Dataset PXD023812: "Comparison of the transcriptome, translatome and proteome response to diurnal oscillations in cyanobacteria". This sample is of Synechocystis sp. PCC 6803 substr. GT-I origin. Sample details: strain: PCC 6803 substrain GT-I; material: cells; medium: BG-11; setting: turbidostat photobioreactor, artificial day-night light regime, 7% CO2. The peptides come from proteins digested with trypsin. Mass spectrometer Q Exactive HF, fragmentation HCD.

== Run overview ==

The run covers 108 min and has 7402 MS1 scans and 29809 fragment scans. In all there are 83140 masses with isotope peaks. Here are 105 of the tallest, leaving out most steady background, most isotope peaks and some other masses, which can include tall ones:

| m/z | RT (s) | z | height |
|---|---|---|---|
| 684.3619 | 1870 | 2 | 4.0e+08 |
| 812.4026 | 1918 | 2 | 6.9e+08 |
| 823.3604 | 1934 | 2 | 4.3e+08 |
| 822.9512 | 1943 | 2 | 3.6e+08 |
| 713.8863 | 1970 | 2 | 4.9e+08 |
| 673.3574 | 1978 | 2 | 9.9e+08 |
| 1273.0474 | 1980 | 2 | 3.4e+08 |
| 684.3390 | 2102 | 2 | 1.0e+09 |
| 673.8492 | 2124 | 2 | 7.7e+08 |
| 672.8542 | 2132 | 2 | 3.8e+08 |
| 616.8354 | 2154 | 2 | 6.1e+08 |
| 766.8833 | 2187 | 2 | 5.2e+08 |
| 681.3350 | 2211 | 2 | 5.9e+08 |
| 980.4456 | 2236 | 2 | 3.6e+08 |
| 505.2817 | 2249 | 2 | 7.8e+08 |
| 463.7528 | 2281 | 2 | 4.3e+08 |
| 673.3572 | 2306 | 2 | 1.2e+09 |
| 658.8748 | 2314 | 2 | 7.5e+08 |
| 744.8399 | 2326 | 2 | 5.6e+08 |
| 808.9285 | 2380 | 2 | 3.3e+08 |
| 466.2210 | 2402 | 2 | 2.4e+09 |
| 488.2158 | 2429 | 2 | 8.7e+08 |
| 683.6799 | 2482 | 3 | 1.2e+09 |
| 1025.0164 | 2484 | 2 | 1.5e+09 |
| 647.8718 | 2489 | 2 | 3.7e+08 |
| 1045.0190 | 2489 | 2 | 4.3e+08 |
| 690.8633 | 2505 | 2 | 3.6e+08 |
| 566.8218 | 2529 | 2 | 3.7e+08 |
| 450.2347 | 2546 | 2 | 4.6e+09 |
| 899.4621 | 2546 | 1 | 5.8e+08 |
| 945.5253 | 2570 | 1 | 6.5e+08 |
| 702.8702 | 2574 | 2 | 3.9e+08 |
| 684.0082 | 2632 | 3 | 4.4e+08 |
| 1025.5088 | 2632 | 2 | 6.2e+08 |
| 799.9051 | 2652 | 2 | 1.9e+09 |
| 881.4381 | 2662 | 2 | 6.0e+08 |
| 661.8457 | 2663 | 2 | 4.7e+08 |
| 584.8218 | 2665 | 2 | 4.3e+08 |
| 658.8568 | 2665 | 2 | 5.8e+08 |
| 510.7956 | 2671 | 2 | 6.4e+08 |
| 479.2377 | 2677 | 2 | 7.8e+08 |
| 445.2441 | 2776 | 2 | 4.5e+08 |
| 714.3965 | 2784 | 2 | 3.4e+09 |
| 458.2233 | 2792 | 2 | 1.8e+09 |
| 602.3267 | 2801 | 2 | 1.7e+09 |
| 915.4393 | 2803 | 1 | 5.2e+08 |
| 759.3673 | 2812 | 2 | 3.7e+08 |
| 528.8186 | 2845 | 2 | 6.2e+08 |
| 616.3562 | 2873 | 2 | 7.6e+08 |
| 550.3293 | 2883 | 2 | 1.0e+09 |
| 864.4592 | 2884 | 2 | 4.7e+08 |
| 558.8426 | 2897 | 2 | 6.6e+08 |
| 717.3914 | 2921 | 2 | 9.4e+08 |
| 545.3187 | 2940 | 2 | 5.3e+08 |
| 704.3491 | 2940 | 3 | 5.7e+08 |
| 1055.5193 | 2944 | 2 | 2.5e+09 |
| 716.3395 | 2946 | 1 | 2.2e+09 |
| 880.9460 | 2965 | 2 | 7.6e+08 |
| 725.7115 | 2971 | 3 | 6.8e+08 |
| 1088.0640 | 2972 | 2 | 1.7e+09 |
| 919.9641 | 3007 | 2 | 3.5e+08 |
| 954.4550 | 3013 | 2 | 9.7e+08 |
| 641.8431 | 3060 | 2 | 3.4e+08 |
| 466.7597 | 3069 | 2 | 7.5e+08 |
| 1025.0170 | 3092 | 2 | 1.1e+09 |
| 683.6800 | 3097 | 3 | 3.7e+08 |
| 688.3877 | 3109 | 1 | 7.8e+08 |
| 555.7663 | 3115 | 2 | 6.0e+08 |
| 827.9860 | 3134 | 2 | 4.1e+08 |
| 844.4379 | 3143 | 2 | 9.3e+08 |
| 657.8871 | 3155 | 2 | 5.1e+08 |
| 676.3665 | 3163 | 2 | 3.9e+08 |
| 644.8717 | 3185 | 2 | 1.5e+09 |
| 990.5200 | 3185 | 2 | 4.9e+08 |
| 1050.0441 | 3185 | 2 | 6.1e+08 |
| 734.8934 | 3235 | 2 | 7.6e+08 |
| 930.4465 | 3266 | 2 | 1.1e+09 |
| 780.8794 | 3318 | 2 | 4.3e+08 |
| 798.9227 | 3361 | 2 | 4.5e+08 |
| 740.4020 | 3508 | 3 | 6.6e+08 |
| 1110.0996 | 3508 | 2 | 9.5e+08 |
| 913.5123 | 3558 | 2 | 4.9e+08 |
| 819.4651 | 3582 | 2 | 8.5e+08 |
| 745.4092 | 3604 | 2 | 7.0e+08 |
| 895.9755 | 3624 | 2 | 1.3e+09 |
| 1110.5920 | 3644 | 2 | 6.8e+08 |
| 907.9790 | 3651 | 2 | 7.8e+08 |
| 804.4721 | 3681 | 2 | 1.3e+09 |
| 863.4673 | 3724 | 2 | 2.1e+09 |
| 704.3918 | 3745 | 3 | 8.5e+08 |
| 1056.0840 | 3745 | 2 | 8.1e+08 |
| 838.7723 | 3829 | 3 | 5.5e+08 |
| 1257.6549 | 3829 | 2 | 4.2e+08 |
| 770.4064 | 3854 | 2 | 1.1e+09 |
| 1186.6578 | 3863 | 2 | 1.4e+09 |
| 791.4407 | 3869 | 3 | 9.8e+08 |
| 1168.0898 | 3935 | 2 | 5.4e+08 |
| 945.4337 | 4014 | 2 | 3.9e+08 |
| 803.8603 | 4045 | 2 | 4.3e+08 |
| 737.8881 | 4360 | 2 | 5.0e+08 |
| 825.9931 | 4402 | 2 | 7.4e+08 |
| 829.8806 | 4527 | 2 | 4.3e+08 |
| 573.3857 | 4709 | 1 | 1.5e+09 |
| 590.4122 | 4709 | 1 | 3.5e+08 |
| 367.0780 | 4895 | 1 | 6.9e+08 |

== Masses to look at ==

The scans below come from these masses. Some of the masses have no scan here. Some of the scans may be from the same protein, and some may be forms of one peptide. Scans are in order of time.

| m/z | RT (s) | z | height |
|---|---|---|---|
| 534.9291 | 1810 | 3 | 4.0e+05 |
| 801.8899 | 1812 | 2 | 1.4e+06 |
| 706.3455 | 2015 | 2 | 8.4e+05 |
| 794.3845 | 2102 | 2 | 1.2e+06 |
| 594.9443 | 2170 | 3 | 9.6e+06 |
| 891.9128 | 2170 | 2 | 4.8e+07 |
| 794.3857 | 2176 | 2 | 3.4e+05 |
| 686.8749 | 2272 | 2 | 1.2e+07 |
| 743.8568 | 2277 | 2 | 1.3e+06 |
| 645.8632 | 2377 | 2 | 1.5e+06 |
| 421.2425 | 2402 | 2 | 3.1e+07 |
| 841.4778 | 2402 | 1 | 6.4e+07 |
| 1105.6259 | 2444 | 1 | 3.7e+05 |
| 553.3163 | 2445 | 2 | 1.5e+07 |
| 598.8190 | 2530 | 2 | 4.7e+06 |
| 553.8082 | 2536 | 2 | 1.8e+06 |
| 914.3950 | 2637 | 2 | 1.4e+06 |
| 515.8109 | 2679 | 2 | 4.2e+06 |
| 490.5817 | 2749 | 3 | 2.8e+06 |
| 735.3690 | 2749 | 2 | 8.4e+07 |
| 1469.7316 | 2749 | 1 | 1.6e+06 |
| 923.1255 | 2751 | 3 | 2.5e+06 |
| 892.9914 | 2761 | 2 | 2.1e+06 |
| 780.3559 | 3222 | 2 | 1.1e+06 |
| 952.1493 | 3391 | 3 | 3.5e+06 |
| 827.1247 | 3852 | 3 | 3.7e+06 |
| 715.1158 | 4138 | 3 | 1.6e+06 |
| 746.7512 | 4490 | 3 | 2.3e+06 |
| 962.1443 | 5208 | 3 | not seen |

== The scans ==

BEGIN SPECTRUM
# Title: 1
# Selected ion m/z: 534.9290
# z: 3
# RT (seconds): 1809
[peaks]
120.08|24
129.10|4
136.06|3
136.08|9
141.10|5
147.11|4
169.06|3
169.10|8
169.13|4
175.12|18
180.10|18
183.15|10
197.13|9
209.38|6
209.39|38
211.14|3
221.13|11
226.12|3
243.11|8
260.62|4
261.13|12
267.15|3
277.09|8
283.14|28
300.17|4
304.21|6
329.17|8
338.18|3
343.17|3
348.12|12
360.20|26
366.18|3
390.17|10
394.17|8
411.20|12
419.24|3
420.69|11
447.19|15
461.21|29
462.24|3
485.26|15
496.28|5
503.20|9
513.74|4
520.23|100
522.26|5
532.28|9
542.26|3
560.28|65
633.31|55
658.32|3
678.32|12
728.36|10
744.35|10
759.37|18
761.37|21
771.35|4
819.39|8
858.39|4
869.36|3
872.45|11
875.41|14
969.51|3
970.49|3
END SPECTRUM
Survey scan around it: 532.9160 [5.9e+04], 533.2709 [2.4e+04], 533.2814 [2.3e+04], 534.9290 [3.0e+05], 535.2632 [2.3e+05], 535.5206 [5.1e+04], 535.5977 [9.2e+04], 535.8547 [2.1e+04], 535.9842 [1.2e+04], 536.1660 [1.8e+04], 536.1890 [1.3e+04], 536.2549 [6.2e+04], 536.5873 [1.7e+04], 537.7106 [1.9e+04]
Candidate: IM(ox)EAVPANQLC(cam)GQR
Est. probability: 0.99
Peaks accounted for: 141.10 is int(PA-28), 169.10 is int(PA), 175.12 is y1, 197.13 is b2-64, 243.11 is int(NQ), 260.62 is y4^2+, 261.13 is b2, 277.09 is int(M(ox)E), 283.14 is int(PAN), 343.17 is y3-17, 348.12 is int(M(ox)EA), 360.20 is y3, 390.17 is b3, 411.20 is int(PANQ), 447.19 is int(M(ox)EAV), 461.21 is b4, 496.28 is b5-64, 503.20 is y4-17, 513.74 is y9-17^2+, 520.23 is y4, 522.26 is y9^2+, 532.28 is a5, 542.26 is b5-18, 560.28 is b5, 633.31 is y5, 728.36 is b7, 744.35 is y6-17, 761.37 is y6, 858.39 is y7-17, 875.41 is y7

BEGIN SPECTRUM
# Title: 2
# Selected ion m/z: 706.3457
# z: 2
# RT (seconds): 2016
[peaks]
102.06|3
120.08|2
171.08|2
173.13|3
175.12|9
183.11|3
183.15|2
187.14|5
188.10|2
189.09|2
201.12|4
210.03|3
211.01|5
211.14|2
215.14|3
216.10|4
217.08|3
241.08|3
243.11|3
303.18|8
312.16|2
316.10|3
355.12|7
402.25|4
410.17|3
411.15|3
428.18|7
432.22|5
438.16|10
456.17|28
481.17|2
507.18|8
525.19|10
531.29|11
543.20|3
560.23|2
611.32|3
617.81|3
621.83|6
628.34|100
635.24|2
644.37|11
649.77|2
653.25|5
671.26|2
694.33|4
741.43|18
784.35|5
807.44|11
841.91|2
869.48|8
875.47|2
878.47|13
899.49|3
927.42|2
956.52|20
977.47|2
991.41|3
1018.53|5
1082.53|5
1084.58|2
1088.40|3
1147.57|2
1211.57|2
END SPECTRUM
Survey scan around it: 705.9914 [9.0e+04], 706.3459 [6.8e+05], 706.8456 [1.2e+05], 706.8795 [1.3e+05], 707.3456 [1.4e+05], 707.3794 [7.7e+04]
Candidate: (pyro)-QENTSQIPVEQR
Est. probability: 0.99
Peaks accounted for: 102.06 is immonium E, 171.08 is int(TS-18), 175.12 is y1, 183.15 is int(IP-28), 188.10 is int(NT-28), 189.09 is int(TS), 211.14 is int(IP), 216.10 is int(NT), 241.08 is b2, 303.18 is y2, 355.12 is b3, 428.18 is a4, 432.22 is y3, 438.16 is b4-18, 456.17 is b4, 525.19 is b5-18, 531.29 is y4, 543.20 is b5, 611.32 is y5-17, 628.34 is y5, 653.25 is b6-18, 671.26 is b6, 741.43 is y6, 784.35 is b7, 869.48 is y7, 956.52 is y8

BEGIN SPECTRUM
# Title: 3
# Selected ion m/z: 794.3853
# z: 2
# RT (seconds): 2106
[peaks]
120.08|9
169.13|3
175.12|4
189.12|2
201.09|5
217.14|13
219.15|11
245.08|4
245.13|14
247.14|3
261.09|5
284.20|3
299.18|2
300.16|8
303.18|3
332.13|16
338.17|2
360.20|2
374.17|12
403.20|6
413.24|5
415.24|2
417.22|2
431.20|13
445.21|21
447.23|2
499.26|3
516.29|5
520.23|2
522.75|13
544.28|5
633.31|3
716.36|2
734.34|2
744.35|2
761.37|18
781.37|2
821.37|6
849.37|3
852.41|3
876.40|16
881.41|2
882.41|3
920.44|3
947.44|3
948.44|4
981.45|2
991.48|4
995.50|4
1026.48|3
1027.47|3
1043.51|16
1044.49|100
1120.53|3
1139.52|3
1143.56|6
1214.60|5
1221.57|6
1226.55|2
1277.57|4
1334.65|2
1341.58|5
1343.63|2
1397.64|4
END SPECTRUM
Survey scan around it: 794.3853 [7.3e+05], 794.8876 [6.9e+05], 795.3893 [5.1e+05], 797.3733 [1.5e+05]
Compared with scan 1, the neutral mass is about 15.01 Da lighter. Shared peaks include that scan's y1, y3, y4, y5 and y6.
Candidate: IMEAVPAN(deam)QLC(cam)GQR
Est. probability: 0.99
Peaks accounted for: 175.12 is y1, 201.09 is int(EA), 217.14 is a2, 245.13 is b2, 261.09 is int(ME), 300.16 is int(EAV), 303.18 is y2, 332.13 is int(MEA), 360.20 is y3, 374.17 is b3, 417.22 is a4, 431.20 is int(MEAV), 445.21 is b4, 516.29 is a5, 520.23 is y4, 522.75 is y9^2+, 544.28 is b5, 633.31 is y5, 761.37 is y6, 876.40 is y7, 947.44 is y8, 948.44 is y8 13C, 1027.47 is y9-17, 1044.49 is y9, 1143.56 is y10, 1214.60 is y11, 1343.63 is y12

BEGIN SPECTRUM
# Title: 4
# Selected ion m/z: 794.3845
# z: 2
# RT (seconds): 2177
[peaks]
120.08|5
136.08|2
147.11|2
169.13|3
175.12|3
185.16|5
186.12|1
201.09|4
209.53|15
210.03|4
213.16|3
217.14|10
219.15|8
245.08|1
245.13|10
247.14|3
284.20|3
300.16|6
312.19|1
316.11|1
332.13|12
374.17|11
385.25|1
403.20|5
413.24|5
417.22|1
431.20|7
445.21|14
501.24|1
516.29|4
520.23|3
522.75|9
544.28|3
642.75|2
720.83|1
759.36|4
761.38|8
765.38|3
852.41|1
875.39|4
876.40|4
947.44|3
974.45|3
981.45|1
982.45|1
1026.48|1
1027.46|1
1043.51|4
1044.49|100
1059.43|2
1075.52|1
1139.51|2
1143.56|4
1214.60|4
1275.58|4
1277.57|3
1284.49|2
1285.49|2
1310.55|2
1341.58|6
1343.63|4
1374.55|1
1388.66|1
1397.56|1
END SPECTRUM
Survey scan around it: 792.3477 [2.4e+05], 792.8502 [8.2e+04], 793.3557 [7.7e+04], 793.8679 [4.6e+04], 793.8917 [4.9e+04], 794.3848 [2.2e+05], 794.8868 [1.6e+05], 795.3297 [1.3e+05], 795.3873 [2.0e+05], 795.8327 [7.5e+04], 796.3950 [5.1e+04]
The same precursor as scan 3. The peaks in common include that scan's y6, y7, y8, y9, y9^2+, y10, y11 and y12.
Candidate: IMEAVPAN(deam)QLC(cam)GQR
Est. probability: 0.98
Peaks accounted for: 175.12 is y1, 201.09 is int(EA), 217.14 is a2, 245.13 is b2, 300.16 is int(EAV), 332.13 is int(MEA), 374.17 is b3, 417.22 is a4, 431.20 is int(MEAV), 445.21 is b4, 516.29 is a5, 520.23 is y4, 522.75 is y9^2+, 544.28 is b5, 761.38 is y6, 876.40 is y7, 947.44 is y8, 1027.46 is y9-17, 1044.49 is y9, 1143.56 is y10, 1214.60 is y11, 1343.63 is y12

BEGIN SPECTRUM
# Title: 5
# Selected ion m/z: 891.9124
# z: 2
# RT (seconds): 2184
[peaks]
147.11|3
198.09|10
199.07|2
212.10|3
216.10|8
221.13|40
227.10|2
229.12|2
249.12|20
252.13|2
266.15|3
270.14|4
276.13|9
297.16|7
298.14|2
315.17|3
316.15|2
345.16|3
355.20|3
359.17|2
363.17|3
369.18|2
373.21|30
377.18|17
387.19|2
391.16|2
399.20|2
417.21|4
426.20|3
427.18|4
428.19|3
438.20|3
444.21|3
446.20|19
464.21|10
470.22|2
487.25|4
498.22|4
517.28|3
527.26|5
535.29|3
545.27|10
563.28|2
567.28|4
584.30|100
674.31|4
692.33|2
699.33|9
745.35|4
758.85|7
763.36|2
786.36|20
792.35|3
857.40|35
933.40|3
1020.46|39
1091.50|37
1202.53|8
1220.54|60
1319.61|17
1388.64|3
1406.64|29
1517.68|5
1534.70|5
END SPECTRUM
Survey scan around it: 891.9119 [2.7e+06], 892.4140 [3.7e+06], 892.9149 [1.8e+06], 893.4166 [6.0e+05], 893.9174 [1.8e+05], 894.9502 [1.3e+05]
Candidate: TFQSVEAYASDPNPEK
Est. probability: 0.99
Peaks accounted for: 147.11 is y1, 198.09 is int(QS-18), 212.10 is int(PN), 216.10 is int(QS), 221.13 is a2, 227.10 is int(PE), 229.12 is int(VE), 249.12 is b2, 276.13 is int(FQ), 297.16 is int(QSV-18), 298.14 is int(SVE-18), 315.17 is int(QSV), 316.15 is int(SVE), 345.16 is int(FQS-18), 355.20 is y3-18, 359.17 is b3-18, 363.17 is int(FQS), 373.21 is y3, 377.18 is b3, 387.19 is int(SVEA), 438.20 is int(PNPE), 444.21 is int(QSVE), 446.20 is b4-18, 464.21 is b4, 470.22 is y4-17, 487.25 is y4, 535.29 is a5, 545.27 is b5-18, 563.28 is b5, 567.28 is y5-17, 584.30 is y5, 674.31 is b6-18, 692.33 is b6, 699.33 is y6, 745.35 is b7-18, 758.85 is y14-18^2+, 763.36 is b7, 786.36 is y7, 857.40 is y8, 1020.46 is y9, 1091.50 is y10, 1202.53 is y11-18, 1220.54 is y11, 1319.61 is y12, 1388.64 is y13-18, 1406.64 is y13, 1517.68 is y14-17, 1534.70 is y14

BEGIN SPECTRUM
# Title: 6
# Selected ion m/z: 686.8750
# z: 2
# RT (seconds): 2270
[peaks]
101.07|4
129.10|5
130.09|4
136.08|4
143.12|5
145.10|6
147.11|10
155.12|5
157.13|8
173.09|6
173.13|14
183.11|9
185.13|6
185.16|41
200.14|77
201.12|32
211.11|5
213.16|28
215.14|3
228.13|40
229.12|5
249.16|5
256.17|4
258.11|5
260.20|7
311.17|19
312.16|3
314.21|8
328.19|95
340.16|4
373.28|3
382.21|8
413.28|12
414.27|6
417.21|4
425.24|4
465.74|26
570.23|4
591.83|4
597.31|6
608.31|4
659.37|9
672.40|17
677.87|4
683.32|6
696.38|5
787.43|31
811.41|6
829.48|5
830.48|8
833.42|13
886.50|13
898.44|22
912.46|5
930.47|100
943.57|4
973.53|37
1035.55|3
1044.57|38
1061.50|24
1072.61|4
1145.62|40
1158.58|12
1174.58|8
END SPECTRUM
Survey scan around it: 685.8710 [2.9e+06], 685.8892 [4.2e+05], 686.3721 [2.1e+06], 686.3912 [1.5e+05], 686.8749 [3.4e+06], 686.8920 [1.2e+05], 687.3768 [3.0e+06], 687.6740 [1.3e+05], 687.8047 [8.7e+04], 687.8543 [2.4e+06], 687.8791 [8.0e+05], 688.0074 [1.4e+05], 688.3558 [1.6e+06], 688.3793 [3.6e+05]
Candidate: NLTASVDGNQILK
Est. probability: 0.99
Peaks accounted for: 101.07 is immonium Q, 129.10 is y1-18, 130.09 is y1-17, 145.10 is int(TA-28), 147.11 is y1, 173.09 is int(TA), 200.14 is a2, 211.11 is b2-17, 215.14 is int(LT), 228.13 is b2, 260.20 is y2, 311.17 is b3-18, 312.16 is b3-17, 373.28 is y3, 382.21 is b4-18, 672.40 is y6, 677.87 is p-18^2+, 787.43 is y7, 886.50 is y8, 973.53 is y9, 1044.57 is y10, 1145.62 is y11
Further peaks fit a co-eluting peptide: VIDIPPQSC(cam)ITK (2+), giving 213.16 is b2, 328.19 is b3, 608.31 is y5, 833.42 is y7, 930.47 is y8, 1158.58 is y10

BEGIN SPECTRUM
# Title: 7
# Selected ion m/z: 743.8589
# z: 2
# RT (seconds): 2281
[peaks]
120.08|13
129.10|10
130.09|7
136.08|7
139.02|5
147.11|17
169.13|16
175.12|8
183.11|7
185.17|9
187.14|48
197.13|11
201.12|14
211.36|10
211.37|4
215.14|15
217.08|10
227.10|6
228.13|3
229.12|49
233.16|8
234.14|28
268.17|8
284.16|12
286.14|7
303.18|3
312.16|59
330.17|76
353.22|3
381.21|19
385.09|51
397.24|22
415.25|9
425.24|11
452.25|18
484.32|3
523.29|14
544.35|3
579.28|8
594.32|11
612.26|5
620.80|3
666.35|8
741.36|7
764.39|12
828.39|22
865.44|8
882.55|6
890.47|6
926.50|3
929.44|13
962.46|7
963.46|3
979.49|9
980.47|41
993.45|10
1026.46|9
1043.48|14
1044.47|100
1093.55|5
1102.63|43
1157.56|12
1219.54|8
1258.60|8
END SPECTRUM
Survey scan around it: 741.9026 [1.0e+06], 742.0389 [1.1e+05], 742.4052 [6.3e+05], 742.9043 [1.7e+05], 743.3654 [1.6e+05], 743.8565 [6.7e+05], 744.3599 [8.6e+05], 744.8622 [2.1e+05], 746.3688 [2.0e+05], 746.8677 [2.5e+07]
Candidate: LDTIN(deam)TSM(ox)AAAFSK
Est. probability: 0.99
Peaks accounted for: 120.08 is immonium F, 129.10 is y1-18, 130.09 is y1-17, 147.11 is y1, 187.14 is int(TI-28), 197.13 is int(TI-18), 201.12 is a2, 215.14 is int(TI), 217.08 is int(DT), 229.12 is b2, 234.14 is y2, 312.16 is b3-18, 330.17 is b3, 381.21 is y3, 425.24 is b4-18, 452.25 is y4, 523.29 is y5, 579.28 is y11^2+, 594.32 is y6, 620.80 is y12-18^2+, 741.36 is y7, 764.39 is y8-64, 828.39 is y8, 865.44 is y9-64, 929.44 is y9, 980.47 is y10-64, 1026.46 is y10-18, 1044.47 is y10, 1093.55 is y11-64, 1157.56 is y11, 1258.60 is y12

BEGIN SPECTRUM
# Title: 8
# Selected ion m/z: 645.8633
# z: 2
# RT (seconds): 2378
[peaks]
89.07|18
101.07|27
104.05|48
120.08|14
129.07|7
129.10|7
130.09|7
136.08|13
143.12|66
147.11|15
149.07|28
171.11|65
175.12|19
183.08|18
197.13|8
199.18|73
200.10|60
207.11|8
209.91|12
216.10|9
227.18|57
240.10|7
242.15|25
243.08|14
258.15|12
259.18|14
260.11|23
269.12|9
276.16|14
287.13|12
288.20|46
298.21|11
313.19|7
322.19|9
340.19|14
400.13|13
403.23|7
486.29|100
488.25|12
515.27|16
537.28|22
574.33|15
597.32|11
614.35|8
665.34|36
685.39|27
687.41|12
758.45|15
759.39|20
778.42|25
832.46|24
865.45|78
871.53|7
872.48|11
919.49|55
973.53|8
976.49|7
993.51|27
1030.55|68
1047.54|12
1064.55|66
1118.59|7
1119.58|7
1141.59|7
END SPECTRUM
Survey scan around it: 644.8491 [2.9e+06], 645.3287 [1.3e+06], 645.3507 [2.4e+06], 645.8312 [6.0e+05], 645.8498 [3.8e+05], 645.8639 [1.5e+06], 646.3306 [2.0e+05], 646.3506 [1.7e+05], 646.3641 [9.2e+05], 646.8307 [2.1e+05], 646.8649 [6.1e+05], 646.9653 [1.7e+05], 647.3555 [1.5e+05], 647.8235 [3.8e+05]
Candidate: LLAQSIQSQFR
Est. probability: 0.99
Peaks accounted for: 101.07 is immonium Q, 120.08 is immonium F, 175.12 is y1, 199.18 is a2, 227.18 is b2, 269.12 is int(AQS-18), 287.13 is int(AQS), 298.21 is b3, 313.19 is int(LAQ), 322.19 is y2, 488.25 is y8-18^2+, 537.28 is y4, 665.34 is y5, 778.42 is y6, 865.45 is y7, 976.49 is y8-17, 993.51 is y8, 1064.55 is y9

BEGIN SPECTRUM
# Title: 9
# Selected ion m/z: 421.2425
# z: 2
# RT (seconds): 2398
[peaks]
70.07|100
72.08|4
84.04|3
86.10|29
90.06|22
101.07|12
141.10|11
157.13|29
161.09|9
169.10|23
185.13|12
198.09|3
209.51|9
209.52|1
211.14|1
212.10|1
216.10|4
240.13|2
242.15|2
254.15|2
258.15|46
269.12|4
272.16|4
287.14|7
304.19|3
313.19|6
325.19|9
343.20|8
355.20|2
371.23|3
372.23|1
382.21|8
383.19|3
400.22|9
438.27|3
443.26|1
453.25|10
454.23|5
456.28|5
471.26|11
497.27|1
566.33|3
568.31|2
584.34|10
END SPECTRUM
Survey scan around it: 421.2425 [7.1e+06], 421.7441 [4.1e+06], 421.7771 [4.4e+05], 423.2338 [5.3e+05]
Candidate: ALQSALPAA
Est. probability: 0.99
Peaks accounted for: 70.07 is immonium P, 84.04 is immonium Q-17, 86.10 is immonium L/I, 90.06 is y1, 101.07 is immonium Q, 141.10 is int(PA-28), 157.13 is a2, 161.09 is y2, 169.10 is int(PA), 185.13 is b2, 198.09 is int(QS-18), 211.14 is int(LP), 216.10 is int(QS), 240.13 is y3-18, 242.15 is int(LQ), 254.15 is int(SAL-18), 258.15 is y3, 269.12 is int(QSA-18), 272.16 is int(SAL), 287.14 is int(QSA), 313.19 is b3, 371.23 is y4, 372.23 is a4, 382.21 is b4-18, 383.19 is b4-17, 400.22 is b4, 443.26 is a5, 453.25 is b5-18, 454.23 is b5-17, 471.26 is b5, 566.33 is b6-18, 584.34 is b6

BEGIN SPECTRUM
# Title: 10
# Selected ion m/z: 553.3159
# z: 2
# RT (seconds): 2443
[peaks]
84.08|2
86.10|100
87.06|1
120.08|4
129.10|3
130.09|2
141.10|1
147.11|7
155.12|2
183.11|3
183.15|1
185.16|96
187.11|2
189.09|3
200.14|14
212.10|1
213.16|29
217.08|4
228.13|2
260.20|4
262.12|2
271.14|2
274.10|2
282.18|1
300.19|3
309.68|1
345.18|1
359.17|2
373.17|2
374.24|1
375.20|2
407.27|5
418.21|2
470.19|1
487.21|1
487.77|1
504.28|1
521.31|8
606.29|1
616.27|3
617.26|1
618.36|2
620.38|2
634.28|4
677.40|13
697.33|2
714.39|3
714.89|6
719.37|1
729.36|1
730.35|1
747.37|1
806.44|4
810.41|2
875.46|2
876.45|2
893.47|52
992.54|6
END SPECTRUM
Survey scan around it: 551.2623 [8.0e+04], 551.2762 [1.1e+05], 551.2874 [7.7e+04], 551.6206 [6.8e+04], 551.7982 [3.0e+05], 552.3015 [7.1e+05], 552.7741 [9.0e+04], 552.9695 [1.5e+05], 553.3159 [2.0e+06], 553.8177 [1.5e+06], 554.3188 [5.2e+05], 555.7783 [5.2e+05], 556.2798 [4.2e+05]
Candidate: IVSEGVNFLK
Est. probability: 0.99
Peaks accounted for: 84.08 is immonium K-17, 86.10 is immonium L/I, 87.06 is immonium N, 120.08 is immonium F, 129.10 is y1-18, 130.09 is y1-17, 147.11 is y1, 185.16 is a2, 187.11 is int(VS), 189.09 is int(SE-28), 213.16 is b2, 217.08 is int(SE), 260.20 is y2, 262.12 is int(NF), 271.14 is int(GVN), 274.10 is int(SEG), 282.18 is b3-18, 300.19 is b3, 373.17 is int(VSEG), 375.20 is int(NFL), 407.27 is y3, 418.21 is int(GVNF), 487.77 is y9-18^2+, 504.28 is y4-17, 521.31 is y4, 620.38 is y5, 677.40 is y6, 806.44 is y7, 875.46 is y8-18, 876.45 is y8-17, 893.47 is y8, 992.54 is y9

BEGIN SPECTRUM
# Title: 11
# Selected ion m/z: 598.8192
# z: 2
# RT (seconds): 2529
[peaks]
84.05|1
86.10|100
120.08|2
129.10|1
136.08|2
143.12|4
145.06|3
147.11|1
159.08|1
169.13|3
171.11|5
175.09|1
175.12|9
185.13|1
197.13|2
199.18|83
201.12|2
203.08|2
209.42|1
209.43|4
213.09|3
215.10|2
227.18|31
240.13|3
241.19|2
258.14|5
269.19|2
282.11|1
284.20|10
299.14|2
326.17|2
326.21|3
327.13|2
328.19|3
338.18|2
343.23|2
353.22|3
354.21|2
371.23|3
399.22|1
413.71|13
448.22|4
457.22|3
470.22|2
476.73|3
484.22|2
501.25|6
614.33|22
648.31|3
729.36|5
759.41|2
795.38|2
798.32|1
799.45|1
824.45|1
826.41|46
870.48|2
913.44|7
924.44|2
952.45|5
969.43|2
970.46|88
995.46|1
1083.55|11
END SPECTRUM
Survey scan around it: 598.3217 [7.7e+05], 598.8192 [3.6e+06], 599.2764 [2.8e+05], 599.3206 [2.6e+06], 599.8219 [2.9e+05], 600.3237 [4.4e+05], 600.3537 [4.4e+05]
Candidate: LLGSPDIYYR
Est. probability: 0.99
Peaks accounted for: 86.10 is immonium L/I, 136.08 is immonium Y, 143.12 is int(LG-28), 145.06 is int(GS), 171.11 is int(LG), 175.12 is y1, 199.18 is a2, 213.09 is int(PD), 227.18 is b2, 240.13 is int(LGS-18), 258.14 is int(LGS), 284.20 is b3, 299.14 is int(YY-28), 326.17 is int(PDI), 327.13 is int(YY), 338.18 is y2, 343.23 is a4, 353.22 is b4-18, 371.23 is b4, 413.71 is y6^2+, 448.22 is y7-18^2+, 457.22 is y7^2+, 476.73 is y8-18^2+, 484.22 is y3-17, 501.25 is y3, 614.33 is y4, 729.36 is y5, 826.41 is y6, 913.44 is y7, 952.45 is y8-18, 970.46 is y8, 1083.55 is y9

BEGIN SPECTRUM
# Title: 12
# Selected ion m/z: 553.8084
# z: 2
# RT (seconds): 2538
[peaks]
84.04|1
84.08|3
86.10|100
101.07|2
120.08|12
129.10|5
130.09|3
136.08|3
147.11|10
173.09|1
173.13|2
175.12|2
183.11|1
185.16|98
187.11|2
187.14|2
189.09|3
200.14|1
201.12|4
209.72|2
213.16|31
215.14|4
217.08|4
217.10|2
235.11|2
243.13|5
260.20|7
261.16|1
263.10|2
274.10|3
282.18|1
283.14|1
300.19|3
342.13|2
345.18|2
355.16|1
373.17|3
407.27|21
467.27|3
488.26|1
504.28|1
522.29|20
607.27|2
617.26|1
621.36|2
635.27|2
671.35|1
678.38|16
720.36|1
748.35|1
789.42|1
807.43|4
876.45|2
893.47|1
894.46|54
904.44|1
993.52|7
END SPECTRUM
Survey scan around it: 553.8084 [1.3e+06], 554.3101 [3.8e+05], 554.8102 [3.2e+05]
Against scan 10, the neutral mass is about 0.98 Da heavier. The peaks in common include that scan's b2, b3, y1, y2 and y3. Shifted by that mass: that scan's y4 to 522.29, y5 to 621.36, y6 to 678.38, y7 to 807.43, y8 to 894.46.
Candidate: IVSEGVN(deam)FLK
Est. probability: 0.99
Peaks accounted for: 84.04 is immonium E-18, 84.08 is immonium K-17, 86.10 is immonium L/I, 120.08 is immonium F, 129.10 is y1-18, 130.09 is y1-17, 147.11 is y1, 185.16 is a2, 187.11 is int(VS), 189.09 is int(SE-28), 213.16 is b2, 217.08 is int(SE), 235.11 is int(N(deam)F-28), 260.20 is y2, 261.16 is int(FL), 263.10 is int(N(deam)F), 274.10 is int(SEG), 282.18 is b3-18, 300.19 is b3, 373.17 is int(VSEG), 407.27 is y3, 488.26 is y9-18^2+, 504.28 is y4-18, 522.29 is y4, 621.36 is y5, 678.38 is y6, 789.42 is y7-18, 807.43 is y7, 876.45 is y8-18, 894.46 is y8, 993.52 is y9

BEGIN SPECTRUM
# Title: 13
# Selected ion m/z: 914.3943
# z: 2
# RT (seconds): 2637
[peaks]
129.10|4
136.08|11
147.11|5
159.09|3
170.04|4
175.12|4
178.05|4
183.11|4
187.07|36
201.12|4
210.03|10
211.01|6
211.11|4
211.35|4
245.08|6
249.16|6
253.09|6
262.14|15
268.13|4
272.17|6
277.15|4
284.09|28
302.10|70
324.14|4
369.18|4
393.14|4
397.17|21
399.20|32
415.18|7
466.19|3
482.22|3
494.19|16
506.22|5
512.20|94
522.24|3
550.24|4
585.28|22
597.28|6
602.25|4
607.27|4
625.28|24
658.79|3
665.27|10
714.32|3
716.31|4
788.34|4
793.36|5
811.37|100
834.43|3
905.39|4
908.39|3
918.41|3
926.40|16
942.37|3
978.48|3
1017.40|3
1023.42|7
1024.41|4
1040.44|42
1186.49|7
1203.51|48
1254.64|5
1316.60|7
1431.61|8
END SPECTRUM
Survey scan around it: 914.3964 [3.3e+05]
Candidate: (pyro)-QVGEDLYNDPEWHDK
Est. probability: 0.99
Peaks accounted for: 129.10 is y1-18, 136.08 is immonium Y, 147.11 is y1, 159.09 is immonium W, 183.11 is a2, 187.07 is int(GE), 211.11 is b2, 245.08 is int(ED), 249.16 is int(LY-28), 253.09 is int(HD), 262.14 is y2, 268.13 is b3, 277.15 is int(LY), 284.09 is int(GED-18), 302.10 is int(GED), 324.14 is int(WH), 369.18 is a4, 393.14 is int(YND), 397.17 is b4, 399.20 is y3, 415.18 is int(GEDL), 494.19 is b5-18, 506.22 is int(DLYN), 512.20 is b5, 550.24 is int(PEWH), 585.28 is y4, 597.28 is a6, 602.25 is y9^2+, 607.27 is b6-18, 625.28 is b6, 658.79 is y10^2+, 665.27 is int(PEWHD), 714.32 is y5, 716.31 is y11^2+, 788.34 is b7, 793.36 is y6-18, 811.37 is y6, 905.39 is p-18^2+, 908.39 is y7-18, 926.40 is y7, 1023.42 is y8-17, 1040.44 is y8, 1186.49 is y9-17, 1203.51 is y9, 1316.60 is y10, 1431.61 is y11

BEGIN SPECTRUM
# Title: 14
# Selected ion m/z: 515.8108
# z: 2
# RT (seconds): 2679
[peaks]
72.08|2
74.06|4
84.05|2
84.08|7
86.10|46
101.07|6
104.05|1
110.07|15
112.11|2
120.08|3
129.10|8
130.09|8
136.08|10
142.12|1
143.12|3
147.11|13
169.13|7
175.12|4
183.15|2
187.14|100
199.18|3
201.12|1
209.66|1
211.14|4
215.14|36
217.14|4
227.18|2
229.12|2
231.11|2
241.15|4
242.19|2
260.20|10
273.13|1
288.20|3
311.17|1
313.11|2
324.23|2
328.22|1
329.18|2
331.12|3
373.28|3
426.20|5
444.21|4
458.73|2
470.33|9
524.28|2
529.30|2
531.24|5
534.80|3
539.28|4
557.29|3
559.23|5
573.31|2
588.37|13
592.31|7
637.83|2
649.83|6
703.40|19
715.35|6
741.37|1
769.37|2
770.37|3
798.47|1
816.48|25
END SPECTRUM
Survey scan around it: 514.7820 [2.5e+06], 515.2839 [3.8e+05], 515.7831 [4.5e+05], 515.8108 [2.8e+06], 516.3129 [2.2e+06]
Candidate: TLLDGGTILK
Est. probability: 0.99
Peaks accounted for: 74.06 is a1, 84.08 is immonium K-17, 86.10 is immonium L/I, 129.10 is y1-18, 130.09 is y1-17, 147.11 is y1, 187.14 is a2, 199.18 is int(LL-28), 201.12 is int(LD-28), 215.14 is b2, 227.18 is int(LL), 229.12 is int(LD), 242.19 is y2-18, 260.20 is y2, 328.22 is b3, 329.18 is int(GGTI), 331.12 is int(DGGT), 373.28 is y3, 529.30 is a6, 539.28 is b6-18, 557.29 is b6, 588.37 is y6, 703.40 is y7, 798.47 is y8-18, 816.48 is y8

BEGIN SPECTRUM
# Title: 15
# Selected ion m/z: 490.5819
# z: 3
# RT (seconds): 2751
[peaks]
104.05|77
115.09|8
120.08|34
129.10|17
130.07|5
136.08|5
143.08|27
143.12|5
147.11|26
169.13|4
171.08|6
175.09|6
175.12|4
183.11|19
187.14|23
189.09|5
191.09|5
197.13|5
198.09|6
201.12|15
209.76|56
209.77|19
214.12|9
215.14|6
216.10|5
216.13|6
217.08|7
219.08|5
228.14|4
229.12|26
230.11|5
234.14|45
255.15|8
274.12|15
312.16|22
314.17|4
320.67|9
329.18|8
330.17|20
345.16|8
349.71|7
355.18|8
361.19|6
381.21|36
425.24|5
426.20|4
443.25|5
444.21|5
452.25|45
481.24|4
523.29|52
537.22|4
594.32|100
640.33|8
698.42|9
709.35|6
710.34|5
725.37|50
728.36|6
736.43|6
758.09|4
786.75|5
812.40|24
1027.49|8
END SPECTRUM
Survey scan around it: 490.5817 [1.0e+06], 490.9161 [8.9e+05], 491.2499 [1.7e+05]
Compared with scan 7, the neutral mass is about 16.98 Da lighter. Shared peaks include scan 7's b2, b3, y1, y2, y3, y4, y5 and y6. Moved by the same mass: scan 7's y10 to 1027.49.
Candidate: LDTINTSMAAAFSK
Est. probability: 0.99
Peaks accounted for: 104.05 is immonium M, 115.09 is int(AA-28), 120.08 is immonium F, 129.10 is y1-18, 143.08 is int(AA), 147.11 is y1, 171.08 is int(TS-18), 187.14 is int(TI-28), 189.09 is int(TS), 191.09 is int(SM-28), 197.13 is int(TI-18), 198.09 is int(NT-18), 201.12 is a2, 214.12 is int(AAA), 215.14 is int(TI), 216.10 is int(NT), 216.13 is y2-18, 217.08 is int(DT), 219.08 is int(SM), 228.14 is int(IN), 229.12 is b2, 234.14 is y2, 274.12 is int(MAA), 312.16 is b3-18, 329.18 is int(TIN), 330.17 is b3, 345.16 is int(MAAA), 361.19 is int(AAAF), 381.21 is y3, 425.24 is b4-18, 443.25 is b4, 444.21 is int(DTIN), 452.25 is y4, 523.29 is y5, 594.32 is y6, 640.33 is b6-18, 725.37 is y7, 812.40 is y8, 1027.49 is y10

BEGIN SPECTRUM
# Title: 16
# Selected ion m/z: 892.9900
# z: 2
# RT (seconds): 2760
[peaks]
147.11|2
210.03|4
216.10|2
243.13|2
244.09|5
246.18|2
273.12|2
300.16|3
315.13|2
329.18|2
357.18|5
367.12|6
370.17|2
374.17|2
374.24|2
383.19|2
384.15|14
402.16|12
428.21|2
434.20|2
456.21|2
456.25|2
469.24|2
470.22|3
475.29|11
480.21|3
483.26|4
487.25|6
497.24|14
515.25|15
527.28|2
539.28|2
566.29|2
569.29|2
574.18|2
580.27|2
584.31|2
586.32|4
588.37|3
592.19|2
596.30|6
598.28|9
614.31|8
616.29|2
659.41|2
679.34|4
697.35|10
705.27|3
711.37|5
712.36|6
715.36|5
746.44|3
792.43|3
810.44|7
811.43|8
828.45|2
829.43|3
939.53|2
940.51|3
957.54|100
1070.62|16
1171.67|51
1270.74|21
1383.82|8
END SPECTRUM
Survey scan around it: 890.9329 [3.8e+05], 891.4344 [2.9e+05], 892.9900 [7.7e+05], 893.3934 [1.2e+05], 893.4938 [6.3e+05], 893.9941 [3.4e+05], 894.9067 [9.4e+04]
Candidate: SAGGELVTIPNSAITQVK
Est. probability: 0.99
Peaks accounted for: 147.11 is y1, 216.10 is b3, 243.13 is int(EL), 244.09 is int(GGE), 246.18 is y2, 273.12 is b4, 300.16 is int(GEL), 315.13 is int(AGGE), 329.18 is int(TQV), 357.18 is int(GGEL), 370.17 is int(PNSA), 374.17 is a5, 374.24 is y3, 384.15 is b5-18, 402.16 is b5, 475.29 is y4, 483.26 is int(PNSAI), 487.25 is a6, 497.24 is b6-18, 515.25 is b6, 584.31 is int(PNSAIT), 586.32 is a7, 588.37 is y5, 596.30 is b7-18, 614.31 is b7, 659.41 is y6, 697.35 is b8-18, 715.36 is b8, 746.44 is y7, 810.44 is b9-18, 828.45 is b9, 939.53 is y9-18, 940.51 is y9-17, 957.54 is y9, 1070.62 is y10, 1171.67 is y11, 1270.74 is y12, 1383.82 is y13

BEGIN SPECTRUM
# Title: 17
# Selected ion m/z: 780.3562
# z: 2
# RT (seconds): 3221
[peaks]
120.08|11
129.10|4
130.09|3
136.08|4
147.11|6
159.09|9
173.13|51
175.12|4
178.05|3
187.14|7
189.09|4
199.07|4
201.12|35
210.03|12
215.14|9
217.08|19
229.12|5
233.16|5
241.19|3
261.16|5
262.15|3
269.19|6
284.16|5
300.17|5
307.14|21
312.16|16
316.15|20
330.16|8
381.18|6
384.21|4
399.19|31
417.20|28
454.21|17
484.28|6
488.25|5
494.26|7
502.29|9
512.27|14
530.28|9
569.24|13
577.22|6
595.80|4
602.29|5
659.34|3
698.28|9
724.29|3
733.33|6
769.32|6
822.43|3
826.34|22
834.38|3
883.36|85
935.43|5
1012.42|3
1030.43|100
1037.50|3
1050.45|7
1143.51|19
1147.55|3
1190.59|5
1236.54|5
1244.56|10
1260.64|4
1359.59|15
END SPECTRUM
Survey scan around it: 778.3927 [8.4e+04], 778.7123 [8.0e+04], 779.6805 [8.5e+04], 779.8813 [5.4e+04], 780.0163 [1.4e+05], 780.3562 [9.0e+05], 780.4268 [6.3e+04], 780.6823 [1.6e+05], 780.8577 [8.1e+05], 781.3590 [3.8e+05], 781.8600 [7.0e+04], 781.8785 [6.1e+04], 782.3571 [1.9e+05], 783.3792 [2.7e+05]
Candidate: SLDTLFGGAEDFC(cam)K
Est. probability: 0.99
Peaks accounted for: 120.08 is immonium F, 129.10 is y1-18, 130.09 is y1-17, 147.11 is y1, 173.13 is a2, 187.14 is int(TL-28), 189.09 is int(DT-28), 199.07 is int(DT-18), 201.12 is b2, 215.14 is int(TL), 217.08 is int(DT), 229.12 is int(LD), 233.16 is int(LF-28), 261.16 is int(LF), 307.14 is y2, 312.16 is int(LDT-18), 316.15 is b3, 330.16 is int(LDT), 399.19 is b4-18, 417.20 is b4, 454.21 is y3, 502.29 is a5, 512.27 is b5-18, 530.28 is b5, 569.24 is y4, 659.34 is b6-18, 698.28 is y5, 769.32 is y6, 826.34 is y7, 883.36 is y8, 1012.42 is y9-18, 1030.43 is y9, 1143.51 is y10, 1244.56 is y11, 1359.59 is y12

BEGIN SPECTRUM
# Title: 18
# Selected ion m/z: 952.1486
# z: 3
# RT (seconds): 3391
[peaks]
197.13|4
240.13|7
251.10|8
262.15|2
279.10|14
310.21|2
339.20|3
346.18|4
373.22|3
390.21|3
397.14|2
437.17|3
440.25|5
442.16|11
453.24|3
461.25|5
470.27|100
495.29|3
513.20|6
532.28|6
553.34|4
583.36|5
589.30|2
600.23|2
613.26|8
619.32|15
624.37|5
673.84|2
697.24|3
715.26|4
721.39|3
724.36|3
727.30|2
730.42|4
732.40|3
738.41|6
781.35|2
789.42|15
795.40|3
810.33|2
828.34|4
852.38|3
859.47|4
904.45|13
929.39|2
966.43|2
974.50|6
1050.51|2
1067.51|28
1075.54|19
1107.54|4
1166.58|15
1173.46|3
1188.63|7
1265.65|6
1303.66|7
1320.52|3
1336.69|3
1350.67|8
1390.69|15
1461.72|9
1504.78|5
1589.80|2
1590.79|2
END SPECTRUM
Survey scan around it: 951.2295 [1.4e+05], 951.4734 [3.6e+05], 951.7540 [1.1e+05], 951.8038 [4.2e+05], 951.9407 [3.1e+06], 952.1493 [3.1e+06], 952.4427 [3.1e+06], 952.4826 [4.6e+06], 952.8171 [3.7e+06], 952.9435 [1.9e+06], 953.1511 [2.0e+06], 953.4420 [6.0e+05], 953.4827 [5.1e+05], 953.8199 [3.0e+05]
Candidate: SGVPVIANPGQNTDPAAVVYDGISAAQSR
Est. probability: 0.99
Peaks accounted for: 240.13 is int(PAA), 262.15 is y2, 310.21 is int(PVI), 339.20 is int(PAAV), 390.21 is y3, 440.25 is b5, 461.25 is y4, 495.29 is int(PVIAN), 532.28 is y5, 553.34 is b6, 613.26 is int(PGQNTD), 619.32 is y6, 624.37 is b7, 721.39 is b8-17, 732.40 is y7, 738.41 is b8, 789.42 is y8, 904.45 is y9, 1050.51 is y21-17^2+, 1067.51 is y10, 1166.58 is y11, 1265.65 is y12, 1336.69 is y13, 1350.67 is b14, 1390.69 is y14-17, 1504.78 is y15, 1589.80 is b17
Further peaks fit a co-eluting peptide: DYYASDITDEFIPPTR (2+), giving 279.10 is b2, 373.22 is y3, 442.16 is b3, 470.27 is y4, 513.20 is b4, 583.36 is y5, 600.23 is b5, 715.26 is b6, 730.42 is y6, 828.34 is b7, 859.47 is y7, 929.39 is b8, 974.50 is y8, 1075.54 is y9, 1173.46 is b10, 1188.63 is y10, 1303.66 is y11, 1320.52 is b11, 1461.72 is y13

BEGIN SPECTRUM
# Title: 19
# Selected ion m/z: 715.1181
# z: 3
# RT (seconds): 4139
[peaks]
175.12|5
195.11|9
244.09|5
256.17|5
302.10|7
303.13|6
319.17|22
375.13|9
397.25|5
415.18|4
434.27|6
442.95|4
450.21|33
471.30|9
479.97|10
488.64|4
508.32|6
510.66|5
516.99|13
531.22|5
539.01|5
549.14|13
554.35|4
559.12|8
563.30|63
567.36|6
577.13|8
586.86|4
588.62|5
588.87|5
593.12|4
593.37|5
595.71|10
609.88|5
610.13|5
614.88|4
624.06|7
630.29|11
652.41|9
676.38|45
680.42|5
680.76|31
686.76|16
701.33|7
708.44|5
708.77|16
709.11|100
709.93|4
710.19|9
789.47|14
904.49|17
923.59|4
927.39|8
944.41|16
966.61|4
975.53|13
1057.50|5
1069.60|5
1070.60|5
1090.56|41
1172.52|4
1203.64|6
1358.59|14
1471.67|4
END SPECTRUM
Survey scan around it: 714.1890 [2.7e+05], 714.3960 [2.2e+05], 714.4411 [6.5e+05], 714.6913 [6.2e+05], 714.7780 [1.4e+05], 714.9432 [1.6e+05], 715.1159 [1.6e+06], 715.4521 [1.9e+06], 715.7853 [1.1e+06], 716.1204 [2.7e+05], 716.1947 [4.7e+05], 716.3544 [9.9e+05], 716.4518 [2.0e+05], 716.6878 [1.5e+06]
Candidate: unknown

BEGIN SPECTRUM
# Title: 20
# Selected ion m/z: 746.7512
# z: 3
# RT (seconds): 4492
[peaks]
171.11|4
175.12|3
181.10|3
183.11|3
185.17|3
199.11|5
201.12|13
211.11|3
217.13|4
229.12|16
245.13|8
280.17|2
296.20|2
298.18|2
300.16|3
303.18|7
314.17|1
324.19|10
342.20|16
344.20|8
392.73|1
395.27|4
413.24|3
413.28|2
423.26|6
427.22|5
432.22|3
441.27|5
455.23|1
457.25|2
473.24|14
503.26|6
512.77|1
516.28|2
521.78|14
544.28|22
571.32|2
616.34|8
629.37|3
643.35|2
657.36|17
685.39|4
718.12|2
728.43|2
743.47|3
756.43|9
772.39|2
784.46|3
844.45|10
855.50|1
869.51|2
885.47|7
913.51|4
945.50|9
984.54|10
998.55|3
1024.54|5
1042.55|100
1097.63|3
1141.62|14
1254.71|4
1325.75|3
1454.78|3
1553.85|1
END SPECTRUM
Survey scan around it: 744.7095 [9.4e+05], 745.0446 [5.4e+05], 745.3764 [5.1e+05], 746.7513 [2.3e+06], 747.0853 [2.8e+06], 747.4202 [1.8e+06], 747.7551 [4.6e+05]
Candidate: EVLVPFVEAIVPTVELAEQR
Est. probability: 0.99
Peaks accounted for: 171.11 is int(PT-28), 175.12 is y1, 181.10 is int(PT-18), 199.11 is int(PT), 201.12 is a2, 211.11 is b2-18, 217.13 is int(PF-28), 229.12 is b2, 245.13 is int(PF), 280.17 is int(VPT-18), 298.18 is int(VPT), 300.16 is int(VEA), 303.18 is y2, 314.17 is int(EAI), 324.19 is b3-18, 342.20 is b3, 344.20 is int(VPF), 413.24 is int(VEAI), 413.28 is a4, 423.26 is b4-18, 427.22 is int(PTVE), 432.22 is y3, 441.27 is b4, 473.24 is int(PFVE), 503.26 is y4, 512.77 is y9-18^2+, 521.78 is y9^2+, 544.28 is int(PFVEA), 571.32 is y10^2+, 616.34 is y5, 657.36 is int(PFVEAI), 685.39 is b6, 784.46 is b7, 844.45 is y7, 913.51 is b8, 945.50 is y8, 984.54 is b9, 1024.54 is y9-18, 1042.55 is y9, 1097.63 is b10, 1141.62 is y10, 1254.71 is y11, 1325.75 is y12, 1454.78 is y13, 1553.85 is y14

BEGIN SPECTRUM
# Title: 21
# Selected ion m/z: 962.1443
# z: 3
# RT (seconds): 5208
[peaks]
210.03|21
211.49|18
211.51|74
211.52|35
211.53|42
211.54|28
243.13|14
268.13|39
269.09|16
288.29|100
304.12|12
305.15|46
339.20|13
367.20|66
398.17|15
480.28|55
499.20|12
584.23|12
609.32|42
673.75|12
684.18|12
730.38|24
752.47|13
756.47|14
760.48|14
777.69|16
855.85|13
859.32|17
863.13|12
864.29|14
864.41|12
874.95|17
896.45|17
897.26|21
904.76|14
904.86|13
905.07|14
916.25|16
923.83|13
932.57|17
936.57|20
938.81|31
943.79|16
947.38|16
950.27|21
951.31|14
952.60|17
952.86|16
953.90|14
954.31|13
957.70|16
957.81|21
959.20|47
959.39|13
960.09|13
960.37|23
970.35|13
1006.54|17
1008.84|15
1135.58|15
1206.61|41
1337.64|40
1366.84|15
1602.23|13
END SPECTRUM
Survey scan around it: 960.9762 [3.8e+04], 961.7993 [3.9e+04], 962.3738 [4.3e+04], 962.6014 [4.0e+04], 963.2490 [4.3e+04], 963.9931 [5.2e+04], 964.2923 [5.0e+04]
Candidate: no peptide assigned

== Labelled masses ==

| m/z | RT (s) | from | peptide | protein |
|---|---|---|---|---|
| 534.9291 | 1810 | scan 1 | IM(ox)EAVPANQLC(cam)GQR | Slr1259 protein (P73799) |
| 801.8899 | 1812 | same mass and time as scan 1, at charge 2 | IM(ox)EAVPANQLC(cam)GQR | Slr1259 protein (P73799) |
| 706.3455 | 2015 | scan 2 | (pyro)-QENTSQIPVEQR | Slr0765 protein (Q55987) |
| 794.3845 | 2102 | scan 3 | IMEAVPAN(deam)QLC(cam)GQR | Slr1259 protein (P73799) |
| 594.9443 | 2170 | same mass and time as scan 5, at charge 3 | TFQSVEAYASDPNPEK | rpsT |
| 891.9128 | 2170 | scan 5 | TFQSVEAYASDPNPEK | rpsT |
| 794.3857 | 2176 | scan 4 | IMEAVPAN(deam)QLC(cam)GQR | Slr1259 protein (P73799) |
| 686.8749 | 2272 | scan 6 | NLTASVDGNQILK | slr0075 |
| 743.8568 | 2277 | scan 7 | LDTIN(deam)TSM(ox)AAAFSK | rpsT |
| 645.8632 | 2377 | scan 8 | LLAQSIQSQFR | morR |
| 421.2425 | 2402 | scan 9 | ALQSALPAA | rpsT |
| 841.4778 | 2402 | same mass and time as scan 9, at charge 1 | ALQSALPAA | rpsT |
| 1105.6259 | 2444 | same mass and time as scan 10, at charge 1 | IVSEGVNFLK | slr0075 |
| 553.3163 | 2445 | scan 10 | IVSEGVNFLK | slr0075 |
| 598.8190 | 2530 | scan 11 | LLGSPDIYYR | glgX |
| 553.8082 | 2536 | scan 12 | IVSEGVN(deam)FLK | slr0075 |
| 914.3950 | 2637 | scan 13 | (pyro)-QVGEDLYNDPEWHDK | Slr0765 protein (Q55987) |
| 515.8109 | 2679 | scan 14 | TLLDGGTILK | Slr1962 protein (P74100) |
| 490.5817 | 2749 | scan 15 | LDTINTSMAAAFSK | rpsT |
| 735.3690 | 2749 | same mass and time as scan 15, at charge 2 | LDTINTSMAAAFSK | rpsT |
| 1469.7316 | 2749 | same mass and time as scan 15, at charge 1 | LDTINTSMAAAFSK | rpsT |
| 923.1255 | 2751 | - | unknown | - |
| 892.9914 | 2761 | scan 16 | SAGGELVTIPNSAITQVK | Slr0765 protein (Q55987) |
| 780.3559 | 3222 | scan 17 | SLDTLFGGAEDFC(cam)K | Slr1962 protein (P74100) |
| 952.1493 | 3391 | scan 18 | SGVPVIANPGQNTDPAAVVYDGISAAQSR | ftsY |
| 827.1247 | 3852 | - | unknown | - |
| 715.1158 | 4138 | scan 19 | unknown | - |
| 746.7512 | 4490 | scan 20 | EVLVPFVEAIVPTVELAEQR | rimM |
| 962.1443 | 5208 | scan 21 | unknown | - |

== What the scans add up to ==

- Scans 2, 13 and 16: 3 peptides of Slr0765 protein (slr0765, Q55987). These scans cover residues 89-100, 472-489 and 519-533 of its 617 residues.
- Scans 5, 7, 9 and 15: 3 peptides of Small ribosomal subunit protein bS20 (rpsT, P73336). These scans cover residues 35-64 and 89-97 of its 97 residues.
- Scans 6, 10 and 12: 2 peptides of Probable ATP-dependent transporter slr0075 (slr0075, Q55791). These scans cover residues 10-22 and 187-196 of its 256 residues.
- Scans 14 and 17: 2 peptides of Slr1962 protein (slr1962, P74100). These scans cover residues 53-66 and 300-309 of its 370 residues.